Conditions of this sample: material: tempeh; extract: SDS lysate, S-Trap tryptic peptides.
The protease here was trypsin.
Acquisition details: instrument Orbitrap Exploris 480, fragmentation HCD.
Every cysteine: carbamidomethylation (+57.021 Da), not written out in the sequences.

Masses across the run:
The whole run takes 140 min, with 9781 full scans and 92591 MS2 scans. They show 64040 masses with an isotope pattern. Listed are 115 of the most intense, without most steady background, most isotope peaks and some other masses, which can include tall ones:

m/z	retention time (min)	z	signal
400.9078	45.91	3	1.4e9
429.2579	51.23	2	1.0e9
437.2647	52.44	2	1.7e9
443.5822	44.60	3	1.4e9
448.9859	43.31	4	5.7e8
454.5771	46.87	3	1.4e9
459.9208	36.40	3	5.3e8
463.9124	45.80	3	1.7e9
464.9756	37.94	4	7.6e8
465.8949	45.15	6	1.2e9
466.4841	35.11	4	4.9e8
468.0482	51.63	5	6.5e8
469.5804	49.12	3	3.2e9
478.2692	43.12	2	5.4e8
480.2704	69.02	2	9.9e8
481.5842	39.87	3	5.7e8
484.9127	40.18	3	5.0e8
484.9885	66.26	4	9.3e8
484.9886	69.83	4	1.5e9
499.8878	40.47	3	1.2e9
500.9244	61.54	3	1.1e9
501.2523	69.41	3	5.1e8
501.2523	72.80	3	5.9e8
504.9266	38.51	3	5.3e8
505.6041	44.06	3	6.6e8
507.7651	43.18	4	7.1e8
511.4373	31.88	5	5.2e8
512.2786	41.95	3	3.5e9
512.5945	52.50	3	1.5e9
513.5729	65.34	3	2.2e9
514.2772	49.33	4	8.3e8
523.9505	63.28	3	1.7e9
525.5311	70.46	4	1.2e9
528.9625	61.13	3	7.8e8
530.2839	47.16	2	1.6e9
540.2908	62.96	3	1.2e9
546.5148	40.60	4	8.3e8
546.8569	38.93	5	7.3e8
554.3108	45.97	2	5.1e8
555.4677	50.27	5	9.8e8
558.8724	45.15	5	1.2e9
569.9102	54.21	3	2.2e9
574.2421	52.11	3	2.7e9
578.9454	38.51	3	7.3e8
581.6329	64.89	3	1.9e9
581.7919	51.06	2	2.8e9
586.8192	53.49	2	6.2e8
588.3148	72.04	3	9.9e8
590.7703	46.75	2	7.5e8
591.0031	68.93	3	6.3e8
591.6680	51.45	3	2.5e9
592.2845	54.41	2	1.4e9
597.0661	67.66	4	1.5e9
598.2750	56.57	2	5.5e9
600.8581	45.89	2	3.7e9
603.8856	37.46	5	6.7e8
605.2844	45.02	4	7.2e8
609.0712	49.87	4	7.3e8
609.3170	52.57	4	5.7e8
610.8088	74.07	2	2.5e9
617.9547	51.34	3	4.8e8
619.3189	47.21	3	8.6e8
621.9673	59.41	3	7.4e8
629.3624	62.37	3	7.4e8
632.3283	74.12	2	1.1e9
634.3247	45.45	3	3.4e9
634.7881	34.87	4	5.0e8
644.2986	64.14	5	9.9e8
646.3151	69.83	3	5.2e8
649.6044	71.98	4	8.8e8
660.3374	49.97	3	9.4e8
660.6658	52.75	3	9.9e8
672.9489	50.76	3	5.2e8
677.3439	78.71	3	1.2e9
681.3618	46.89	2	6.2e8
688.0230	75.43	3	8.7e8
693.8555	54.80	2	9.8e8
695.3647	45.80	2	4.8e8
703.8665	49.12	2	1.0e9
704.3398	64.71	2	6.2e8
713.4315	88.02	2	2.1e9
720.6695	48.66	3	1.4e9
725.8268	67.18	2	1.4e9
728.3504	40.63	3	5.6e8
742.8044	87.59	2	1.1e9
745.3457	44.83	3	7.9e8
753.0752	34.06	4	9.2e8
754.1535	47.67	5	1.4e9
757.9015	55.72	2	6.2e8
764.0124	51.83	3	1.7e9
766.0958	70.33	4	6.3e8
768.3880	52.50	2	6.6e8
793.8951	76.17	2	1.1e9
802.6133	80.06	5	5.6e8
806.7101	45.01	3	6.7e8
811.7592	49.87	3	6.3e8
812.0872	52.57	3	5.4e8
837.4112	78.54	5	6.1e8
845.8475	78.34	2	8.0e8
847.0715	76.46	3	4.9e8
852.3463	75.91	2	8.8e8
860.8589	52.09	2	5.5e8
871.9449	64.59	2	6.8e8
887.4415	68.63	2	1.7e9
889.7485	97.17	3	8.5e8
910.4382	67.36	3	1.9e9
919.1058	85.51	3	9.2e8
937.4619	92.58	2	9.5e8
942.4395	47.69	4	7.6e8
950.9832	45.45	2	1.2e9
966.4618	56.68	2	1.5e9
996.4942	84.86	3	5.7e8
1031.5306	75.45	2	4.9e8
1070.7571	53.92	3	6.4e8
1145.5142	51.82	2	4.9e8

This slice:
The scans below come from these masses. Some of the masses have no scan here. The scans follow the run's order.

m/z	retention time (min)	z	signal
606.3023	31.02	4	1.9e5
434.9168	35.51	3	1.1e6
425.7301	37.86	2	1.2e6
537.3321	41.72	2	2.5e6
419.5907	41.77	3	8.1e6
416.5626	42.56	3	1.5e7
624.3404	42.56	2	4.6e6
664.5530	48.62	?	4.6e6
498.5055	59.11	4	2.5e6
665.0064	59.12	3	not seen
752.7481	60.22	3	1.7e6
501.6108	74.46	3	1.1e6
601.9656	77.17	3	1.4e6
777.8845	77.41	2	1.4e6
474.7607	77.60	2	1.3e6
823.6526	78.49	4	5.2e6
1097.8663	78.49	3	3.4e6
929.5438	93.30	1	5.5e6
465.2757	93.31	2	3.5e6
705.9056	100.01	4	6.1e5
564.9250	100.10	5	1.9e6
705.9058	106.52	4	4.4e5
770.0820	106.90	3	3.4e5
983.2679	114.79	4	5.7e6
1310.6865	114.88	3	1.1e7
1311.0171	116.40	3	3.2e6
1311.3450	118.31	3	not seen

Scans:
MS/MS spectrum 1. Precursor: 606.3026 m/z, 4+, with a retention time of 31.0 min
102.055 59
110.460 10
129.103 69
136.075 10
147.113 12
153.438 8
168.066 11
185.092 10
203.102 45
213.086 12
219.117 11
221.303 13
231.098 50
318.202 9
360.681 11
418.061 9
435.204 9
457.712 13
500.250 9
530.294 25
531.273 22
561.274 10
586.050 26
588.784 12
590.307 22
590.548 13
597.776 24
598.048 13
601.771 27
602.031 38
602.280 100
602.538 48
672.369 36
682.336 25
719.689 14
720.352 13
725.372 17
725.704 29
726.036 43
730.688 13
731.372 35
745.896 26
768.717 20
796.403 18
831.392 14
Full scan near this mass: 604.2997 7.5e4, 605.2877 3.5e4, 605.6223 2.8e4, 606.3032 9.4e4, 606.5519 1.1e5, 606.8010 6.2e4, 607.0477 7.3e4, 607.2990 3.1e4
Call: TEEKTNQTM[Oxidation]GNIGEKAQAAKEK
ID confidence: 90%
Peak annotations: immonium E (102.06); y1-H2O (129.10); y1 (147.11); a2 (203.10); b2-H2O (213.09); b2 (231.10); b8-H2O²⁺ (457.71); y10²⁺ (530.29); y15³⁺ (531.27); parent-CH4SO⁴⁺ (590.31); y13²⁺ (672.37); y20³⁺ (731.37); y15²⁺ (796.40); b7 (831.39)

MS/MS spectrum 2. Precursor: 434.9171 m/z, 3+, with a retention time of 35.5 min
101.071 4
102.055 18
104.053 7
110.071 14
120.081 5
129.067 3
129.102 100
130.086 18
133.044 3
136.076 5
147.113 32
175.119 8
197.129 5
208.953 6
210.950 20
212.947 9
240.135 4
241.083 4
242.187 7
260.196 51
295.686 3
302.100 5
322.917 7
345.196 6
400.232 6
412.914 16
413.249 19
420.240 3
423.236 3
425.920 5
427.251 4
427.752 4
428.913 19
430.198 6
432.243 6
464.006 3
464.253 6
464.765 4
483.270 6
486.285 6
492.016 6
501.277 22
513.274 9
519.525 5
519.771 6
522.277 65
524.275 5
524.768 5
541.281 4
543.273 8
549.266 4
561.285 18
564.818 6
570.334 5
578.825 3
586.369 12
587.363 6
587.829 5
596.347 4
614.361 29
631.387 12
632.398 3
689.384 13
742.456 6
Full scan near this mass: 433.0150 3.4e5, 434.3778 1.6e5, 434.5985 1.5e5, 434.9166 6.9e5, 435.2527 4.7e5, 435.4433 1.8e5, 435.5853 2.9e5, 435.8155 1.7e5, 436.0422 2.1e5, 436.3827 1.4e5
Call: RSVGTLKEGDLK
ID confidence: 99%
Peak annotations: immonium E (102.06); y1-H2O (129.10); y1-NH3 (130.09); y1 (147.11); y2-H2O (242.19); y2 (260.20); EGD internal (302.10); y6²⁺ (345.20); b4 (400.23); b8-H2O²⁺ (427.25); b8-H2O²⁺ iso1 (427.75); parent-H2O³⁺ (428.91); y4 (432.24); b9²⁺ (464.77); b5-H2O (483.27); b5 (501.28); b10-H2O²⁺ (513.27); b10²⁺ (522.28); y5-H2O (543.27); y5 (561.29); y11-H2O²⁺ (564.82); b11²⁺ (578.83); a6 (586.37); b6-H2O (596.35); b6 (614.36); y6 (689.38); b7 (742.46)

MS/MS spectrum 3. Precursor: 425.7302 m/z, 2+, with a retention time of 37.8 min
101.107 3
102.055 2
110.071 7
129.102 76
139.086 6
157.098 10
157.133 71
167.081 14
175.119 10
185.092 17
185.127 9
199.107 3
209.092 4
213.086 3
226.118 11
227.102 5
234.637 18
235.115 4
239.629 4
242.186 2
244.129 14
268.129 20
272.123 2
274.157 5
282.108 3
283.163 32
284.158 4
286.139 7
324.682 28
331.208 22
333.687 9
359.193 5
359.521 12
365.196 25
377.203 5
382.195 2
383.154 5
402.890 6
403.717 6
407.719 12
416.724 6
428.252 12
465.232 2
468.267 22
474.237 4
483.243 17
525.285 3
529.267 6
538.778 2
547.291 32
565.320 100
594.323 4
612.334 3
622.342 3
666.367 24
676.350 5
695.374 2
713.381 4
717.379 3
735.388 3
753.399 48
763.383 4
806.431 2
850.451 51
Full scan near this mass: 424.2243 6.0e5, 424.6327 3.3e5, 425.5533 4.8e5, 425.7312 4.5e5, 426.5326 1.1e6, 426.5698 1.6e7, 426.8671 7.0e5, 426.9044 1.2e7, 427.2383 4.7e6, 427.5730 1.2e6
Call: PSTPHGVR
ID confidence: 99%
Peak annotations: immonium H (110.07); a2 (157.10); b2-H2O (167.08); y1 (175.12); b2 (185.09); TP internal (199.11); y4²⁺ (234.64); b3-H2O (268.13); y5²⁺ (283.16); b3 (286.14); y6-H2O²⁺ (324.68); y3 (331.21); y6²⁺ (333.69); y7²⁺ (377.20); parent-H2O²⁺ (416.72); y4 (468.27); y5 (565.32); y6 (666.37); y7-H2O (735.39); y7 (753.40); parent (850.45)

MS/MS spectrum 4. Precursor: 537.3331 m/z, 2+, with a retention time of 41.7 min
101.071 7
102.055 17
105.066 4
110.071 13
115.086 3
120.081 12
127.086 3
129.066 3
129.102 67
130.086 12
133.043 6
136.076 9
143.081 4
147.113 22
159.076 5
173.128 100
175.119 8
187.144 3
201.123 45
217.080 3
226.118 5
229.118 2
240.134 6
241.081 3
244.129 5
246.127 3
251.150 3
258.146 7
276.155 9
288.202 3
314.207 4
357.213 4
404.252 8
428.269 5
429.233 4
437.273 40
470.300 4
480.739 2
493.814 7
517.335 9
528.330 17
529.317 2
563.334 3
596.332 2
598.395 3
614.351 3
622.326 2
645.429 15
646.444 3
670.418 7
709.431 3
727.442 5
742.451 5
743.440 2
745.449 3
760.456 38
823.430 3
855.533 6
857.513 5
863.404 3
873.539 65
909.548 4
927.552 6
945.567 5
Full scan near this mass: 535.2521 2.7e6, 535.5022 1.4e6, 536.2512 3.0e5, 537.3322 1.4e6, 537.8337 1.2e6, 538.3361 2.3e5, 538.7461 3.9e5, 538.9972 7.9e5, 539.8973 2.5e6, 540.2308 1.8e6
Call: SIIDKIKEK
ID confidence: 99%
Peak annotations: immonium E (102.06); y1-H2O (129.10); y1-NH3 (130.09); y1 (147.11); a2 (173.13); b2 (201.12); ID internal (229.12); DK internal (244.13); y2-H2O (258.15); y2 (276.16); b3 (314.21); IDK internal (357.21); y3 (404.25); y7-H2O²⁺ (428.27); b4 (429.23); y7²⁺ (437.27); IIDK internal (470.30); y8²⁺ (493.81); y4 (517.34); parent-H2O²⁺ (528.33); y5 (645.43); b6 (670.42); y6-H2O (742.45); y6 (760.46); y7-H2O (855.53); y7 (873.54); b8-H2O (909.55); b8 (927.55)

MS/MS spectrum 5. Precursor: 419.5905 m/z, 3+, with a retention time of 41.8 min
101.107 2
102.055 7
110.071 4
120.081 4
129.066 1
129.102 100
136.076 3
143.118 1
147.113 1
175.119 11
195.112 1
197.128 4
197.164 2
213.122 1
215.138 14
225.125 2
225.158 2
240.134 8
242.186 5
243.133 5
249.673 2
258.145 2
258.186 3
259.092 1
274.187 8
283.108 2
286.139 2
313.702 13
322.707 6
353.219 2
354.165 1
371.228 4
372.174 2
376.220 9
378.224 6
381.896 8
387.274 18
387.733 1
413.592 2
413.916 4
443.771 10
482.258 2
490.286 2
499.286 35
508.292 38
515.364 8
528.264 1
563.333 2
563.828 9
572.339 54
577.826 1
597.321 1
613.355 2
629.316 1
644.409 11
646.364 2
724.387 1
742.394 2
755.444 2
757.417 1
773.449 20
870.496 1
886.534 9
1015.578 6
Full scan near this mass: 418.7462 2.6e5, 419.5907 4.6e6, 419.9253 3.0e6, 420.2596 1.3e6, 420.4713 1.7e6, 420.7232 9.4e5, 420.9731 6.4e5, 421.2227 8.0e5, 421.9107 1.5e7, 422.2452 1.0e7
Call: LKEIEEKLVR
ID confidence: 99%
Peak annotations: immonium K (101.11); immonium E (102.06); y1 (175.12); EI-CO internal (215.14); EI-H2O internal (225.13); b2-NH3 (225.16); KE-H2O internal (240.13); b2 (242.19); EI internal (243.13); y4-NH3²⁺ (249.67); KE internal (258.15); y4²⁺ (258.19); EE internal (259.09); y2 (274.19); y5-H2O²⁺ (313.70); y5²⁺ (322.71); b3-H2O (353.22); EIE-H2O internal (354.17); b3 (371.23); EIE internal (372.17); y6-H2O²⁺ (378.22); y9³⁺ (381.90); y3 (387.27); parent-NH3³⁺ (413.92); y7²⁺ (443.77); y8-H2O²⁺ (499.29); y8²⁺ (508.29); y4 (515.36); y9-H2O²⁺ (563.33); y9-NH3²⁺ (563.83); y9²⁺ (572.34); b5 (613.36); y5 (644.41); b6-H2O (724.39); b6 (742.39); y6-H2O (755.44); y6 (773.45); b7 (870.50); y7 (886.53); y8 (1015.58)

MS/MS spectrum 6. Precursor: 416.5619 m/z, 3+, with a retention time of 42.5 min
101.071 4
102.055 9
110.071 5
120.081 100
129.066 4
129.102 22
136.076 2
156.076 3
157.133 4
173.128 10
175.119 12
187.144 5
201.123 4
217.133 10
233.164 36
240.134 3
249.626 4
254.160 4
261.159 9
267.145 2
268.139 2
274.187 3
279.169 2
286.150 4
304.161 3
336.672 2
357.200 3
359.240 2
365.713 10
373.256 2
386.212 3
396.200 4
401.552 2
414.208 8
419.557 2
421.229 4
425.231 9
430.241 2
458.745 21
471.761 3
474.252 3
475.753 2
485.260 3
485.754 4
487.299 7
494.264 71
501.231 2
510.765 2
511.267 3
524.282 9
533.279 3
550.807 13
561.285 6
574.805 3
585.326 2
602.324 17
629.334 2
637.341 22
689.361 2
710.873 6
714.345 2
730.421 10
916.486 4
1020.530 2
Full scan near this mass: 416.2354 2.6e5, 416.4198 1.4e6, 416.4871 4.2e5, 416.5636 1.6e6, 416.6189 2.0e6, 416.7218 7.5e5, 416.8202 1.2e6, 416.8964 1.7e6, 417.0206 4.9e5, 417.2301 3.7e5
Call: FLAGEKDNVVR
ID confidence: 99%
Peak annotations: AG-CO internal (101.07); immonium E (102.06); immonium F (120.08); AG internal (129.07); y1 (175.12); a2 (233.16); b2 (261.16); y2 (274.19); y6-NH3²⁺ (357.20); y6²⁺ (365.71); y3 (373.26); y7-H2O²⁺ (421.23); y8²⁺ (458.75); y9-H2O²⁺ (485.26); y9-NH3²⁺ (485.75); y4 (487.30); y9²⁺ (494.26); y10²⁺ (550.81); y5 (602.32); b6-NH3 (629.33); y6 (730.42); y8 (916.49)

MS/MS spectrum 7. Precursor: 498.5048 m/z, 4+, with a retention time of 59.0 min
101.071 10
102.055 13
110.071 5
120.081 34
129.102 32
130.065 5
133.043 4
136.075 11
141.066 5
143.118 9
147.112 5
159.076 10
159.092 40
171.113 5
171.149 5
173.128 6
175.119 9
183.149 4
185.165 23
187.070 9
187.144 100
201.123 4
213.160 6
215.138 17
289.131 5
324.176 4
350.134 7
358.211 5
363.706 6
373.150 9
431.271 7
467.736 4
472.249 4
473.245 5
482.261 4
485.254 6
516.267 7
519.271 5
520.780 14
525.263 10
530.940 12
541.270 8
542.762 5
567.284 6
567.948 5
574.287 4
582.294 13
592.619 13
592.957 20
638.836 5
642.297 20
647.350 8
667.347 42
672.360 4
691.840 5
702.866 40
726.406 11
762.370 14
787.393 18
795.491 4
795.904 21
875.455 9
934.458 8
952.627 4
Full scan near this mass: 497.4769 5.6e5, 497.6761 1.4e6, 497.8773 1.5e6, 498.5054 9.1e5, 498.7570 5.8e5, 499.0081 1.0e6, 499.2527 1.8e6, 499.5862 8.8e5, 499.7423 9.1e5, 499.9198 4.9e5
Call: TLGEWAGLCKIDSEGKAR
ID confidence: 99%
Peak annotations: immonium E (102.06); immonium C(cam) (133.04); LG-CO internal (143.12); GE-CO internal (159.08); immonium W (159.09); LG internal (171.11); y1 (175.12); GE internal (187.07); a2 (187.14); b2 (215.14); CK internal (289.13); y6²⁺ (324.18); GEW internal (373.15); y4 (431.27); y17⁴⁺ (473.25); y14³⁺ (530.94); y10²⁺ (582.29); y16³⁺ (592.96); y11²⁺ (638.84); y6 (647.35); y12²⁺ (667.35); y13²⁺ (702.87); y7 (762.37); y14-NH3²⁺ (787.39); y14²⁺ (795.90); y8 (875.46)

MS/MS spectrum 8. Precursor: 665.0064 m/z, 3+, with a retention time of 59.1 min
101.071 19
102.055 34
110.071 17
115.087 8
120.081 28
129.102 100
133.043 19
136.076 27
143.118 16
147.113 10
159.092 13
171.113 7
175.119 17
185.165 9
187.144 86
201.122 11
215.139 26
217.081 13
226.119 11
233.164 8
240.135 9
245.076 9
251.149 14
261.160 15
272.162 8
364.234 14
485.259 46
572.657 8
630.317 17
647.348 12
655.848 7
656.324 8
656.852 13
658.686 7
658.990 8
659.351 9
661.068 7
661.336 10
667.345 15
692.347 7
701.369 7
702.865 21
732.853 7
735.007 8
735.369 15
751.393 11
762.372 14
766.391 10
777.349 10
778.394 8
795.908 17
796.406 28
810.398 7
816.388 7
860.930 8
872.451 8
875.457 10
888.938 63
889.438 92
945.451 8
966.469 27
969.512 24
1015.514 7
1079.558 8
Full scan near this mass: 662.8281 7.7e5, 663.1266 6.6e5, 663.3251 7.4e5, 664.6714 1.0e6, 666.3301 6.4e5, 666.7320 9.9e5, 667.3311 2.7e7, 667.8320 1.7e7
Call: TLGEWAGLCKIDSEGKAR picked at isotope +2
ID confidence: 99%
Peak annotations: immonium E (102.06); immonium C(cam) (133.04); immonium W (159.09); y1 (175.12); a2 (187.14); b2 (215.14); b3 (272.16); y6-NH3 (630.32); y6 (647.35); y12²⁺ (667.35); y13²⁺ (702.87); y7 (762.37); y14²⁺ (795.91); y14²⁺ iso1 (796.41); y8 (875.46); y16²⁺ (888.94); y16²⁺ iso1 (889.44)

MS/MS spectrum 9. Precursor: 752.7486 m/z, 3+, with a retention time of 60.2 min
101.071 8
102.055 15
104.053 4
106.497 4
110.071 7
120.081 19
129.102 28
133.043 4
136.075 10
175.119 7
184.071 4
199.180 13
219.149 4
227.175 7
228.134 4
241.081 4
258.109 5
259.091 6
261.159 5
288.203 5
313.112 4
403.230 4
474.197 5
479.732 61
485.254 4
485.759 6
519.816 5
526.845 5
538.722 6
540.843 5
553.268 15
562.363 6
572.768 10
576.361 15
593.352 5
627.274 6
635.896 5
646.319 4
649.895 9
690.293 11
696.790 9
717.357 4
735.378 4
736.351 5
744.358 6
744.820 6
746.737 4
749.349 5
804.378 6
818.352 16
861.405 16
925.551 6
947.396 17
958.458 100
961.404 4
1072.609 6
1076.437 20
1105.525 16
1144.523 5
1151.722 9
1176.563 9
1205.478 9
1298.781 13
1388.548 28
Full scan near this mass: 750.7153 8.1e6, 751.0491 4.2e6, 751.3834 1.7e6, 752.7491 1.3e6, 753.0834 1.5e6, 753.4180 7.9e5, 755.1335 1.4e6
Call: ILVDGGSSDNFIQPRVAQVLK
ID confidence: 60%
Competing matches: something unlisted, 40%
Peak annotations: immonium Q (101.07); immonium F (120.08); y1-H2O (129.10); a2 (199.18); b2 (227.18); y9²⁺ (519.82); y10²⁺ (576.36); y11²⁺ (649.90); parent-H2O³⁺ (746.74); b10 (958.46); b11 (1105.53); y10 (1151.72); y11 (1298.78)

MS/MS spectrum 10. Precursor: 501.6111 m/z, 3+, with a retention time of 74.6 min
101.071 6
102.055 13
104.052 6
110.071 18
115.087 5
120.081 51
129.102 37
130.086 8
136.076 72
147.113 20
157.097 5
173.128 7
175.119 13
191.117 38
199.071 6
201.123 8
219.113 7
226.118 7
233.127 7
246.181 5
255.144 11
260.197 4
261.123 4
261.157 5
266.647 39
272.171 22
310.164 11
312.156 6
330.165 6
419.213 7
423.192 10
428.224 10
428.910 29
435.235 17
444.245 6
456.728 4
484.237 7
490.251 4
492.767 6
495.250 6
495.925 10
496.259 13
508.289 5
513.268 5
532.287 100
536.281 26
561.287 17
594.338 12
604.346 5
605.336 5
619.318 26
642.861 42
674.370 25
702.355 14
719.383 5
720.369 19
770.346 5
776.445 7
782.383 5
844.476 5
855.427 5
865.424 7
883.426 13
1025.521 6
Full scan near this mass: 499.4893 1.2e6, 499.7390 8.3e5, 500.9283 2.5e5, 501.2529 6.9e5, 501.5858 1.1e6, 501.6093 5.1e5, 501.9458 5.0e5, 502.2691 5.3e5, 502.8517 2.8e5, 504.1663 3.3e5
Call: AFPGSAKDIENLIK
ID confidence: 85%
Competing matches: something unlisted, 15%
Peak annotations: immonium E (102.06); immonium F (120.08); y1-H2O (129.10); y1-NH3 (130.09); y1 (147.11); a2 (191.12); b2 (219.11); y2 (260.20); y12³⁺ (428.91); y11²⁺ (594.34); y12²⁺ (642.86); y7 (844.48)

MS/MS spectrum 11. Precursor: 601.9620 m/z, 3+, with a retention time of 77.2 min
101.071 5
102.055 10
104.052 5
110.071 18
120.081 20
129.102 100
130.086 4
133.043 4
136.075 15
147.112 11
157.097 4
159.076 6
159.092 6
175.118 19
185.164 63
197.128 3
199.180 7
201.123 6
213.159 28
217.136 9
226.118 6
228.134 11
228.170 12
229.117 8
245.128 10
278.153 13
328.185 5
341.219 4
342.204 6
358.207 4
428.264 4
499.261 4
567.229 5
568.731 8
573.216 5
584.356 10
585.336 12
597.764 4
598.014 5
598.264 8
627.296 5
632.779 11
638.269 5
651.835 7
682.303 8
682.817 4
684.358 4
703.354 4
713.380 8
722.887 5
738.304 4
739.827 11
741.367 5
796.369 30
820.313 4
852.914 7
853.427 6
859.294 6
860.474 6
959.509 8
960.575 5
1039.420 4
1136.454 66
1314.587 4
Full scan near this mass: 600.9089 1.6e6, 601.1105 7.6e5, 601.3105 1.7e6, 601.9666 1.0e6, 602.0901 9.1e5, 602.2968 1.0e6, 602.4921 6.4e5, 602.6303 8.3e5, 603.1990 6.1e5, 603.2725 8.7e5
Call: VLLDVKPWDDETDMK
ID confidence: 99%
Peak annotations: immonium E (102.06); immonium M (104.05); y1-H2O (129.10); y1-NH3 (130.09); y1 (147.11); immonium W (159.09); a2 (185.16); b2 (213.16); y2 (278.15); LDV internal (328.19); LLD internal (342.20); y9²⁺ (568.73); y10²⁺ (632.78); y6 (738.30); y12²⁺ (739.83); y13²⁺ (796.37); y14²⁺ (852.91); y9 (1136.45)

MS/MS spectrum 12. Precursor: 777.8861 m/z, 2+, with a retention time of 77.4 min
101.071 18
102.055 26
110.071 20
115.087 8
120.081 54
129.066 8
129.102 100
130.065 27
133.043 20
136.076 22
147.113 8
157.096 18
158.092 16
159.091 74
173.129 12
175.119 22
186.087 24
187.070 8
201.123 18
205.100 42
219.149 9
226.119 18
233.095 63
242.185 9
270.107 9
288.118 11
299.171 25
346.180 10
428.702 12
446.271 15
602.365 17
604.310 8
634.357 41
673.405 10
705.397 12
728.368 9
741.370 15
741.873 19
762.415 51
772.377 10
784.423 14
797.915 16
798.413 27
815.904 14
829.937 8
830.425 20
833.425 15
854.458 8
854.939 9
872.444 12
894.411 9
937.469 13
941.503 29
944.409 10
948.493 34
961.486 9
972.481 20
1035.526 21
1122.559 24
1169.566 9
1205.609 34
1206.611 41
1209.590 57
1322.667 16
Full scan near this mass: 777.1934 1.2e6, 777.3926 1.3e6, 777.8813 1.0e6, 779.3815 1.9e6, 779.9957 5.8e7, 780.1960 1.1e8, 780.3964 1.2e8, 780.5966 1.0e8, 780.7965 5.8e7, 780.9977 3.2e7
Call: TMISSSWGAPAAFTK
ID confidence: 99%
Peak annotations: immonium F (120.08); y1-H2O (129.10); y1 (147.11); immonium W (159.09); a2 (205.10); GAP internal (226.12); b2 (233.10); b3 (346.18); y6 (634.36); y7 (705.40); y8 (762.42); y9 (948.49); y10 (1035.53); y11 (1122.56); y12 (1209.59); y13 (1322.67)

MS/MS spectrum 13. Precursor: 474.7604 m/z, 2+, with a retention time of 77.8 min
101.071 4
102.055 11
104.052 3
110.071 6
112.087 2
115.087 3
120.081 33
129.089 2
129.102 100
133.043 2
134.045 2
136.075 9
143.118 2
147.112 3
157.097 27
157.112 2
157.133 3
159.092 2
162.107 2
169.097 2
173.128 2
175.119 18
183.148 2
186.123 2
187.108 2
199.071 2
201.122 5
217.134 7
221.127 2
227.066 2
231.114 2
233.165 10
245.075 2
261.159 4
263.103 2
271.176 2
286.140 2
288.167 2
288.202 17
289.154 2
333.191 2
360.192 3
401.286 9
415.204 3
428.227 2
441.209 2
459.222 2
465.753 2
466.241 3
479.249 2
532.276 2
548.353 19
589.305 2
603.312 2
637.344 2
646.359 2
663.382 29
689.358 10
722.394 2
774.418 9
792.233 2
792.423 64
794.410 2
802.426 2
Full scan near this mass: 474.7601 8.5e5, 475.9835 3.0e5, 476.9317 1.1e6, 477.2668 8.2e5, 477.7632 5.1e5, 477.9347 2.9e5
Call: GVEDFILR
ID confidence: 95%
Peak annotations: immonium E (102.06); immonium R-NH3 (112.09); immonium F (120.08); a2 (129.10); b2 (157.10); y1 (175.12); ED-H2O internal (227.07); FI-CO internal (233.17); ED internal (245.08); FI internal (261.16); DF internal (263.10); y2-NH3 (271.18); b3 (286.14); y2 (288.20); y3 (401.29); parent-H2O²⁺ (465.75); y4 (548.35); y5-NH3 (646.36); y5 (663.38); y6 (792.42)

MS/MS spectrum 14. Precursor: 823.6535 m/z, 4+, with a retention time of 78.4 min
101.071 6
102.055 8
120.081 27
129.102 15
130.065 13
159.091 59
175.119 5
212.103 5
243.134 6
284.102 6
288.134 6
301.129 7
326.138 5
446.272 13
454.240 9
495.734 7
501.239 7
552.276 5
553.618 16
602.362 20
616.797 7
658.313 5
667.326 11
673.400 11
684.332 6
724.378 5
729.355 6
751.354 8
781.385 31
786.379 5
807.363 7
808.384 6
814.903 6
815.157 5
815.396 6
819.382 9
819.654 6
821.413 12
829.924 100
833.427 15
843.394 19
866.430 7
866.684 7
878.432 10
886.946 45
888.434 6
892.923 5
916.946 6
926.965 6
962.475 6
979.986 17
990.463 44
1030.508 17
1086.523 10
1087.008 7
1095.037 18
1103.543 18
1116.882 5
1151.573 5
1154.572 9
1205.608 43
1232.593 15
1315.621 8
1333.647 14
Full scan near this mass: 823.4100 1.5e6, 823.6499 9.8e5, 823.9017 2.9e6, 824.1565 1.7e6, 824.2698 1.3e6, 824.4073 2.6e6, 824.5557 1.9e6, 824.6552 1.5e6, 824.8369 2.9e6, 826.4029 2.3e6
Call: NRIESEGGFIETWNPNNKPFQCAGVALSR
ID confidence: 99%
Peak annotations: immonium Q (101.07); immonium E (102.06); immonium F (120.08); immonium W (159.09); y1 (175.12); NP internal (212.10); IE internal (243.13); TW internal (288.13); WN internal (301.13); y4 (446.27); PNNK internal (454.24); b9²⁺ (495.73); b10²⁺ (552.28); y15³⁺ (553.62); y6 (602.36); b11²⁺ (616.80); b12-H2O²⁺ (658.31); b12²⁺ (667.33); y7 (673.40); y13²⁺ (724.38); b6 (729.36); b13-H2O²⁺ (751.35); b7 (786.38); b14-H2O²⁺ (808.38); a8 (815.40); y15-NH3²⁺ (821.41); y15²⁺ (829.92); y8 (833.43); b8 (843.39); y16-NH3²⁺ (878.43); y16²⁺ (886.95); y17²⁺ (979.99); b9 (990.46); y18²⁺ (1030.51); b10-NH3 (1086.52); y19²⁺ (1095.04); b10 (1103.54); y20²⁺ (1151.57); y11 (1205.61); b11 (1232.59); b12-H2O (1315.62); b12 (1333.65)

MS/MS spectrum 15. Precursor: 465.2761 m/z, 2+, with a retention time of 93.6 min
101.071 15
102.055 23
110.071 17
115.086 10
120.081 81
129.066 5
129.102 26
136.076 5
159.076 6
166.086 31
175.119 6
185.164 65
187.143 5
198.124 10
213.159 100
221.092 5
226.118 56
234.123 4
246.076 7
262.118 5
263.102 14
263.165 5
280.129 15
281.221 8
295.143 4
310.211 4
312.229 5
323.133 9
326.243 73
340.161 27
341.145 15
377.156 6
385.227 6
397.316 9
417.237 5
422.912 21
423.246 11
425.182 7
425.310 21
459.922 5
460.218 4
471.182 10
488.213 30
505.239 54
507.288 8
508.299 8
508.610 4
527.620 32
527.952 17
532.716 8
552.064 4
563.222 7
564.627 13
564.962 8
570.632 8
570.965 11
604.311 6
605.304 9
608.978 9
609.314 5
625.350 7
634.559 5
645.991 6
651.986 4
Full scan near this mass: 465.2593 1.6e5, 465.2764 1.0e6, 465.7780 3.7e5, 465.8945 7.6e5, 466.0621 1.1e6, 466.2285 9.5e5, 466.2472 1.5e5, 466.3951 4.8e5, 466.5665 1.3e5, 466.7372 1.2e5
Call: VLIVPQNF
ID confidence: 95%
Peak annotations: immonium Q (101.07); immonium F (120.08); y1 (166.09); a2 (185.16); PQ-CO internal (198.12); b2 (213.16); PQ internal (226.12); y2-H2O (262.12); y2-NH3 (263.10); y2 (280.13); IVP internal (310.21); b3 (326.24); PQN internal (340.16); a4 (397.32); b4 (425.31); y4-NH3 (488.21); y4 (505.24); y5 (604.31)

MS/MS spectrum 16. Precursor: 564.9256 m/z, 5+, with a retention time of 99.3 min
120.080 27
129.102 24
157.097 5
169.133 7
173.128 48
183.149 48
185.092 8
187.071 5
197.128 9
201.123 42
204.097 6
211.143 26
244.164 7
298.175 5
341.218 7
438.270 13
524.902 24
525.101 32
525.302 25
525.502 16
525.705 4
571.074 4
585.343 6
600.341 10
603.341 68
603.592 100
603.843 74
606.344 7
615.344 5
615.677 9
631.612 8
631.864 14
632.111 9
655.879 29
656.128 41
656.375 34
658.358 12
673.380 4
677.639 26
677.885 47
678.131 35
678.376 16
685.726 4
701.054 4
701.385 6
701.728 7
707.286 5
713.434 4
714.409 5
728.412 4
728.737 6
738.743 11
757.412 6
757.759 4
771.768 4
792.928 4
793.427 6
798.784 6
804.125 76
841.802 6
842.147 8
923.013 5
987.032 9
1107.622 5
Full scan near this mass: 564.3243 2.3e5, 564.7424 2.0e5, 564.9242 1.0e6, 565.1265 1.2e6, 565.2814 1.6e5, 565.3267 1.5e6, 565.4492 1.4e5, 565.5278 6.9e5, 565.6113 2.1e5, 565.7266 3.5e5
Call: ISPLPVLKEIFRTDGEQALKFPPPK
ID confidence: 99%
Peak annotations: immonium F (120.08); y1-H2O (129.10); a2 (173.13); b2 (201.12); y2 (244.16); b3 (298.18); y3 (341.22); y4 (438.27); y23⁵⁺ (524.90); y23⁵⁺ iso1 (525.10); y23⁵⁺ iso2 (525.30); y23⁵⁺ iso3 (525.50); y5 (585.34); y11²⁺ (606.34); y16³⁺ (615.34); y16³⁺ iso1 (615.68); y17³⁺ (658.36); y18³⁺ (701.05); y18³⁺ iso1 (701.39); y6 (713.43); y19³⁺ (738.74); y20³⁺ (771.77); y21³⁺ (804.13); y22³⁺ (841.80); y17²⁺ (987.03); y19²⁺ (1107.62)

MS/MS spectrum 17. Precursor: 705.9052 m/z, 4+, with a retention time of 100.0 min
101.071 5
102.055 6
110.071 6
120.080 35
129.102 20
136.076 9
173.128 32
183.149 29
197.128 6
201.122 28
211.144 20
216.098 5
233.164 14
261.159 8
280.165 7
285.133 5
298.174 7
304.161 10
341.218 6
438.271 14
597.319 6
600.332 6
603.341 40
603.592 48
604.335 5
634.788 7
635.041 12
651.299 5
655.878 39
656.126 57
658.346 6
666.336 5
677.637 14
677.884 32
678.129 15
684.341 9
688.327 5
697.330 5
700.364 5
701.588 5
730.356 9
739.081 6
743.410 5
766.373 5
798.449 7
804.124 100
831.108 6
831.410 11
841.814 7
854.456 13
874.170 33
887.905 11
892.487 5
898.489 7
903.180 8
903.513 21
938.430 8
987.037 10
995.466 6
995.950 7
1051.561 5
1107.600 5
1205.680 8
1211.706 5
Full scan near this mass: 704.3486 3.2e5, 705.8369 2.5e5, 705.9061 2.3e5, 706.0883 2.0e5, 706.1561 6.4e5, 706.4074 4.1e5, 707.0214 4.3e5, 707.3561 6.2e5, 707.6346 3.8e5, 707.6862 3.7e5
The same neutral mass as scan 16, in a different charge state. Shared peaks include scan 16's b3, y3, y4, y17²⁺, y17³⁺, y19²⁺, y21³⁺ and y22³⁺.
Call: ISPLPVLKEIFRTDGEQALKFPPPK
ID confidence: 90%
Peak annotations: immonium Q (101.07); immonium E (102.06); immonium F (120.08); y1-H2O (129.10); a2 (173.13); b2 (201.12); b3-H2O (280.17); b3 (298.17); y3 (341.22); y4 (438.27); y23⁴⁺ (655.88); y23⁴⁺ iso1 (656.13); y17³⁺ (658.35); y24⁴⁺ (677.64); y24⁴⁺ iso1 (677.88); y24⁴⁺ iso2 (678.13); y21³⁺ (804.12); y22³⁺ (841.81); y23³⁺ (874.17); b16²⁺ (898.49); y24³⁺ (903.18); y24³⁺ iso1 (903.51); y17²⁺ (987.04); y19²⁺ (1107.60); y21²⁺ (1205.68)

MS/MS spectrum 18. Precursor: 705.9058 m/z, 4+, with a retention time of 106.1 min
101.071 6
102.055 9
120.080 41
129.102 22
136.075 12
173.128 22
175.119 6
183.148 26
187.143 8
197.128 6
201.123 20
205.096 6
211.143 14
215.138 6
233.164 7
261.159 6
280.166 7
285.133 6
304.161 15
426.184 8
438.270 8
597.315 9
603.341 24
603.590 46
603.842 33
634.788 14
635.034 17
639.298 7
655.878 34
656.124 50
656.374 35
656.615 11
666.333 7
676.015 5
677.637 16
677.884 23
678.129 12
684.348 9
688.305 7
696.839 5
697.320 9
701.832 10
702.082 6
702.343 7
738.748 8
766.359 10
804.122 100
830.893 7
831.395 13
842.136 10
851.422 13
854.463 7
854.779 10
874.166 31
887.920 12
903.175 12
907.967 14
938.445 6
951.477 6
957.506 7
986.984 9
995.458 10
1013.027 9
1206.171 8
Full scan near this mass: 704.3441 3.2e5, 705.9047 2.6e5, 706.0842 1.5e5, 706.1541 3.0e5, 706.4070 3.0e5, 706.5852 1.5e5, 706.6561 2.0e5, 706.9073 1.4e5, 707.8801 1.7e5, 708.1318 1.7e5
Same precursor as scan 17, but 6 min later. Recurring here: scan 17's b2, y4, y21³⁺, y23³⁺, y23⁴⁺, y24³⁺ and y24⁴⁺.
Call: ISPLPVLKEIFRTDGEQALKFPPPK
ID confidence: 60%
Competing matches: something unlisted, 40%
Peak annotations: immonium Q (101.07); immonium E (102.06); immonium F (120.08); y1-H2O (129.10); a2 (173.13); b2 (201.12); b3-H2O (280.17); y4 (438.27); y23⁴⁺ (655.88); y23⁴⁺ iso1 (656.12); y23⁴⁺ iso2 (656.37); y24⁴⁺ (677.64); y24⁴⁺ iso1 (677.88); y24⁴⁺ iso2 (678.13); y19³⁺ (738.75); y21³⁺ (804.12); y23³⁺ (874.17); y24³⁺ (903.18)

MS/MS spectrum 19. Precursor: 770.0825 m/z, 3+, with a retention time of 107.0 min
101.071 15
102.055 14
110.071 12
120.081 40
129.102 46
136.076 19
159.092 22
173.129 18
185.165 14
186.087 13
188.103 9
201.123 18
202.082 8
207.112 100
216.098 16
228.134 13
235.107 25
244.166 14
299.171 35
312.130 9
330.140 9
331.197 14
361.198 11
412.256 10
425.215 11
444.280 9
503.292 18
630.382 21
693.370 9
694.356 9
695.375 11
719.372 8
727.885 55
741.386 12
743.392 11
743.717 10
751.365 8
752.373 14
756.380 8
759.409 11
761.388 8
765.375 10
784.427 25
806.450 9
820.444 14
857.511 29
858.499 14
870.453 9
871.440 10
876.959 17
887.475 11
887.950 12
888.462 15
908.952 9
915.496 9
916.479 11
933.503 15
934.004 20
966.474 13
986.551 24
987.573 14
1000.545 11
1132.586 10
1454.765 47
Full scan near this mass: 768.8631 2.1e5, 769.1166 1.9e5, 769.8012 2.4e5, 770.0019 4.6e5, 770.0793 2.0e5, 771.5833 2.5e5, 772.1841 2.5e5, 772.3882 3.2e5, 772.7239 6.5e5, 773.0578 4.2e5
Call: GANSLLNALPEEVIQHTFNLK
ID confidence: 90%
Peak annotations: a2 (101.07); immonium E (102.06); immonium H (110.07); immonium F (120.08); y1-H2O (129.10); LNA internal (299.17); b4-H2O (312.13); b4 (330.14); LLNA internal (412.26); b5-H2O (425.22); y4-H2O (503.29); y12-NH3²⁺ (719.37); y12²⁺ (727.89); b8 (741.39); y6 (759.41); y13²⁺ (784.43); y7-NH3 (870.45); y15²⁺ (876.96); y7 (887.48); y16²⁺ (933.50); y16²⁺ iso1 (934.00); y8 (1000.55); y12 (1454.77)

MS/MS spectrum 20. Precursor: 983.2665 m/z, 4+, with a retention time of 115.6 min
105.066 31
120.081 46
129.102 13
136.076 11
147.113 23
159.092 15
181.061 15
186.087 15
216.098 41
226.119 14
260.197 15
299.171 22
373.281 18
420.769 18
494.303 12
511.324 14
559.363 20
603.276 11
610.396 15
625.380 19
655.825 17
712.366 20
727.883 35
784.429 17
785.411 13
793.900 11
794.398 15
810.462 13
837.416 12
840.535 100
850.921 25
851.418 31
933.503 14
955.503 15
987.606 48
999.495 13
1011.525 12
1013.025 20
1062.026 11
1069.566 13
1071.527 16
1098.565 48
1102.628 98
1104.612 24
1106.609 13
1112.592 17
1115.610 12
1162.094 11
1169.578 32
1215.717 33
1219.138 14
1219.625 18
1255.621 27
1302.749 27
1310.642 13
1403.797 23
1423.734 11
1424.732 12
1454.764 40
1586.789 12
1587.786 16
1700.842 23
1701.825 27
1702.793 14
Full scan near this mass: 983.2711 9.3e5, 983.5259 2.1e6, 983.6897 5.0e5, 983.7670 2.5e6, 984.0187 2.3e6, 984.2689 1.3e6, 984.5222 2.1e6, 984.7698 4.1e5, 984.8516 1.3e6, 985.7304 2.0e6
Call: LRQNIGQNSSPDIYNPQAGSITTATSLDFPALWLLK
ID confidence: 99%
Peak annotations: immonium F (120.08); y1-H2O (129.10); immonium Y (136.08); y1 (147.11); immonium W (159.09); GQ internal (186.09); AGS internal (216.10); PQ internal (226.12); y2 (260.20); IGQ internal (299.17); y3 (373.28); y7²⁺ (420.77); y8²⁺ (494.30); y4 (559.36); PDIYN internal (603.28); b5 (625.38); b12²⁺ (655.83); b13²⁺ (712.37); b14²⁺ (793.90); b14²⁺ iso1 (794.40); b7 (810.46); y7 (840.54); b15²⁺ (850.92); b15²⁺ iso1 (851.42); y8 (987.61); b9 (1011.53); b20-H2O²⁺ (1062.03); b10 (1098.57); y9 (1102.63); y21-H2O²⁺ (1106.61); y21²⁺ (1115.61); b22-NH3²⁺ (1169.58); y10 (1215.72); b23-H2O²⁺ (1219.63); b24-NH3²⁺ (1255.62); y11 (1302.75); b12 (1310.64); y12 (1403.80); b13 (1423.73); b13 iso1 (1424.73); b14 (1586.79); b14 iso1 (1587.79); b15 (1700.84)

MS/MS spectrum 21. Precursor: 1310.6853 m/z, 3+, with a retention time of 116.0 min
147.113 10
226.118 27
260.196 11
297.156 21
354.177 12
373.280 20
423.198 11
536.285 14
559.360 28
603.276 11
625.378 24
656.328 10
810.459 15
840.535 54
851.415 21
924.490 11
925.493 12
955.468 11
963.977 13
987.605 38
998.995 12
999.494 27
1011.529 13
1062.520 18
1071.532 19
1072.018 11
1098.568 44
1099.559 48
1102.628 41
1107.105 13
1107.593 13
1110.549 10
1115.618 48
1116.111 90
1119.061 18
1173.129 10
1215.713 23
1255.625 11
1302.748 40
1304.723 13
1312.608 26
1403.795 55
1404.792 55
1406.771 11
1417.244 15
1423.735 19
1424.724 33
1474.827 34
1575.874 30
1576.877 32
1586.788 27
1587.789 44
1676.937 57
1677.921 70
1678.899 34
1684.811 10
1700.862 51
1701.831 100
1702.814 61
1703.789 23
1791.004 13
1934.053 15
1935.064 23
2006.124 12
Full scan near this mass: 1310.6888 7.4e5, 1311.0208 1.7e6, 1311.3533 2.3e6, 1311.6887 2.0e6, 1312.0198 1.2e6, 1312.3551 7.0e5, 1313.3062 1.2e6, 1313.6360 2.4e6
Same neutral mass as scan 20, at another charge and at about the same time. Recurring here: that scan's y4, y7, y8, y9, y10, y11, y12 and y21²⁺.
Call: LRQNIGQNSSPDIYNPQAGSITTATSLDFPALWLLK
ID confidence: 99%
Peak annotations: y1 (147.11); PQ internal (226.12); y2 (260.20); PQA internal (297.16); PQAG internal (354.18); y3 (373.28); y4 (559.36); PDIYN internal (603.28); b5 (625.38); b7 (810.46); y7 (840.54); b8 (924.49); y8 (987.61); b18²⁺ (999.00); b18²⁺ iso1 (999.49); b9 (1011.53); b20-NH3²⁺ (1062.52); b10 (1098.57); y9 (1102.63); y21-NH3²⁺ (1107.11); y21²⁺ (1115.62); y21²⁺ iso1 (1116.11); b21-NH3²⁺ (1119.06); y10 (1215.71); b24-NH3²⁺ (1255.63); y11 (1302.75); y12 (1403.80); y12 iso1 (1404.79); b13 (1423.74); y13 (1474.83); y14 (1575.87); y14 iso1 (1576.88); b14 (1586.79); b14 iso1 (1587.79); y15 (1676.94); y18 (1934.05); y18 iso1 (1935.06)

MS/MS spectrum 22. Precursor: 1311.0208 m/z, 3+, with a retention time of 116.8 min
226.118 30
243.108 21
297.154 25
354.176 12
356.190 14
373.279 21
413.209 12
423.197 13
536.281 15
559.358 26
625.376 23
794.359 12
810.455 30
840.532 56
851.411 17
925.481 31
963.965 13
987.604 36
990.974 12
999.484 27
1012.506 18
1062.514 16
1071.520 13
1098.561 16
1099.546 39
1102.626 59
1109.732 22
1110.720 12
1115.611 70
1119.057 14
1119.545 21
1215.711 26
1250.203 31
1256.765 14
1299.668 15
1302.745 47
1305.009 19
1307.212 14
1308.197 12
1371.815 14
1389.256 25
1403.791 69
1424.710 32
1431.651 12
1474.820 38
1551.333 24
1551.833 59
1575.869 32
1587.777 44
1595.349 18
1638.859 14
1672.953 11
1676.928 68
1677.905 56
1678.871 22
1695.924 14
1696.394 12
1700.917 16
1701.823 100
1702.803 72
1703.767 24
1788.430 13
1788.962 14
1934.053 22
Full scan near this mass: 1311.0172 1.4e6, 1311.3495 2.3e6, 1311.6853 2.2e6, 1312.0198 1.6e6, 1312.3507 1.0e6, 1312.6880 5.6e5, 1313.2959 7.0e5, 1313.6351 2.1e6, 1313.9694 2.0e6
Against scan 20, the neutral mass is about 1.00 Da heavier. The peaks in common include that scan's y4, y7, y8, y9, y10, y11, y12 and y21²⁺. Moved by the same mass: scan 20's b9 to 1012.51, b10 to 1099.55, b13 to 1424.71, b14 to 1587.78, b15 to 1701.82.
Call: LRQNIGQN[Deamidated]SSPDIYNPQAGSITTATSLDFPALWLLK
ID confidence: 95%
Peak annotations: PQ internal (226.12); QN internal (243.11); PQA internal (297.15); PQAG internal (354.18); QNI internal (356.19); y3 (373.28); y4 (559.36); b5 (625.38); b7 (810.46); y7 (840.53); b15²⁺ (851.41); b8 (925.48); b17²⁺ (963.97); y8 (987.60); b18-NH3²⁺ (990.97); b18²⁺ (999.48); b9 (1012.51); b20-H2O²⁺ (1062.51); b20²⁺ (1071.52); b10 (1099.55); y9 (1102.63); y21²⁺ (1115.61); b21-H2O²⁺ (1119.06); b21-NH3²⁺ (1119.55); y10 (1215.71); y11 (1302.75); parent-H2O³⁺ (1305.01); y12 (1403.79); b13 (1424.71); y13 (1474.82); y14 (1575.87); b14 (1587.78); y15 (1676.93); b15 (1701.82); y18 (1934.05)

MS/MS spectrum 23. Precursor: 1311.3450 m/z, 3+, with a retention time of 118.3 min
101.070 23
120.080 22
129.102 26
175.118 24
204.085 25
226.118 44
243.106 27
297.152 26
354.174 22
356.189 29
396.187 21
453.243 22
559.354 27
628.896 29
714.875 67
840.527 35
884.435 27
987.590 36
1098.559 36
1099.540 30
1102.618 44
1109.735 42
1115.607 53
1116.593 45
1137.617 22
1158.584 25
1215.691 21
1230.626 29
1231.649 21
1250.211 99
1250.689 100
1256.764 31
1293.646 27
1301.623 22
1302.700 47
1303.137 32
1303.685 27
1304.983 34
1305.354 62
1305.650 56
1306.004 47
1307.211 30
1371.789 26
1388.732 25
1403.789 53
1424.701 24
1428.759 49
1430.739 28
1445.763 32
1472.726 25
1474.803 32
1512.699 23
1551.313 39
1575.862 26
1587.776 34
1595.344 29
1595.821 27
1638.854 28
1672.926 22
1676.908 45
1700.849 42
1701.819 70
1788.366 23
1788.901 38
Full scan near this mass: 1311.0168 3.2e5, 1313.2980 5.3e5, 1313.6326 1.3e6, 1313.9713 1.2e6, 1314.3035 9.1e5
Call: LRQNIGQ[Deamidated]NSSPDIYNPQAGSITTATSLDFPALWLLK picked at isotope +1
ID confidence: 65%
Competing matches: LRQNIGQNSSPDIYN[Deamidated]PQAGSITTATSLDFPALWLLK picked at isotope +1, 10%; something unlisted, 25%
Peak annotations, taking the likeliest candidate: immonium Q (101.07); immonium F (120.08); y1-H2O (129.10); PQA internal (297.15); PQAG internal (354.17); QNI internal (356.19); y4 (559.35); y7 (840.53); y8 (987.59); b10 (1099.54); y9 (1102.62); y21²⁺ (1115.61); y10 (1215.69); parent-H2O³⁺ (1304.98); parent-NH3³⁺ (1305.35); y12 (1403.79); b13 (1424.70); b28²⁺ (1472.73); y13 (1474.80); y14 (1575.86); b14 (1587.78); y15 (1676.91); b15 (1701.82)

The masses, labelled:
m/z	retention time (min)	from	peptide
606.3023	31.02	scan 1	TEEKTNQTM[Oxidation]GNIGEKAQAAKEK
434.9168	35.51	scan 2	RSVGTLKEGDLK
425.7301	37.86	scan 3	PSTPHGVR
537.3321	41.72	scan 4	SIIDKIKEK
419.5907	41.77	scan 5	LKEIEEKLVR
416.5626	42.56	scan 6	FLAGEKDNVVR
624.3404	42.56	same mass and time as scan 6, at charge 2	FLAGEKDNVVR
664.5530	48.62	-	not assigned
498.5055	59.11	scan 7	TLGEWAGLCKIDSEGKAR
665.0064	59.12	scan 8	TLGEWAGLCKIDSEGKAR picked at isotope +2
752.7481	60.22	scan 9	ILVDGGSSDNFIQPRVAQVLK (uncertain)
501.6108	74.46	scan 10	AFPGSAKDIENLIK
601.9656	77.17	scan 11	VLLDVKPWDDETDMK
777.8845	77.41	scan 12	TMISSSWGAPAAFTK
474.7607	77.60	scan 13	GVEDFILR
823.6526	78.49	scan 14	NRIESEGGFIETWNPNNKPFQCAGVALSR
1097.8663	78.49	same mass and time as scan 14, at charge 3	NRIESEGGFIETWNPNNKPFQCAGVALSR
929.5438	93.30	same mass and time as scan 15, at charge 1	VLIVPQNF
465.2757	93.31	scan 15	VLIVPQNF
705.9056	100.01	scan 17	ISPLPVLKEIFRTDGEQALKFPPPK
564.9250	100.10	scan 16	ISPLPVLKEIFRTDGEQALKFPPPK
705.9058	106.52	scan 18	ISPLPVLKEIFRTDGEQALKFPPPK (uncertain)
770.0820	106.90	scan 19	GANSLLNALPEEVIQHTFNLK
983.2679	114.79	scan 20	LRQNIGQNSSPDIYNPQAGSITTATSLDFPALWLLK
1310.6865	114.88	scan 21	LRQNIGQNSSPDIYNPQAGSITTATSLDFPALWLLK
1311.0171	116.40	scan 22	LRQNIGQN[Deamidated]SSPDIYNPQAGSITTATSLDFPALWLLK
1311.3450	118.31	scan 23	LRQNIGQ[Deamidated]NSSPDIYNPQAGSITTATSLDFPALWLLK picked at isotope +1 (uncertain)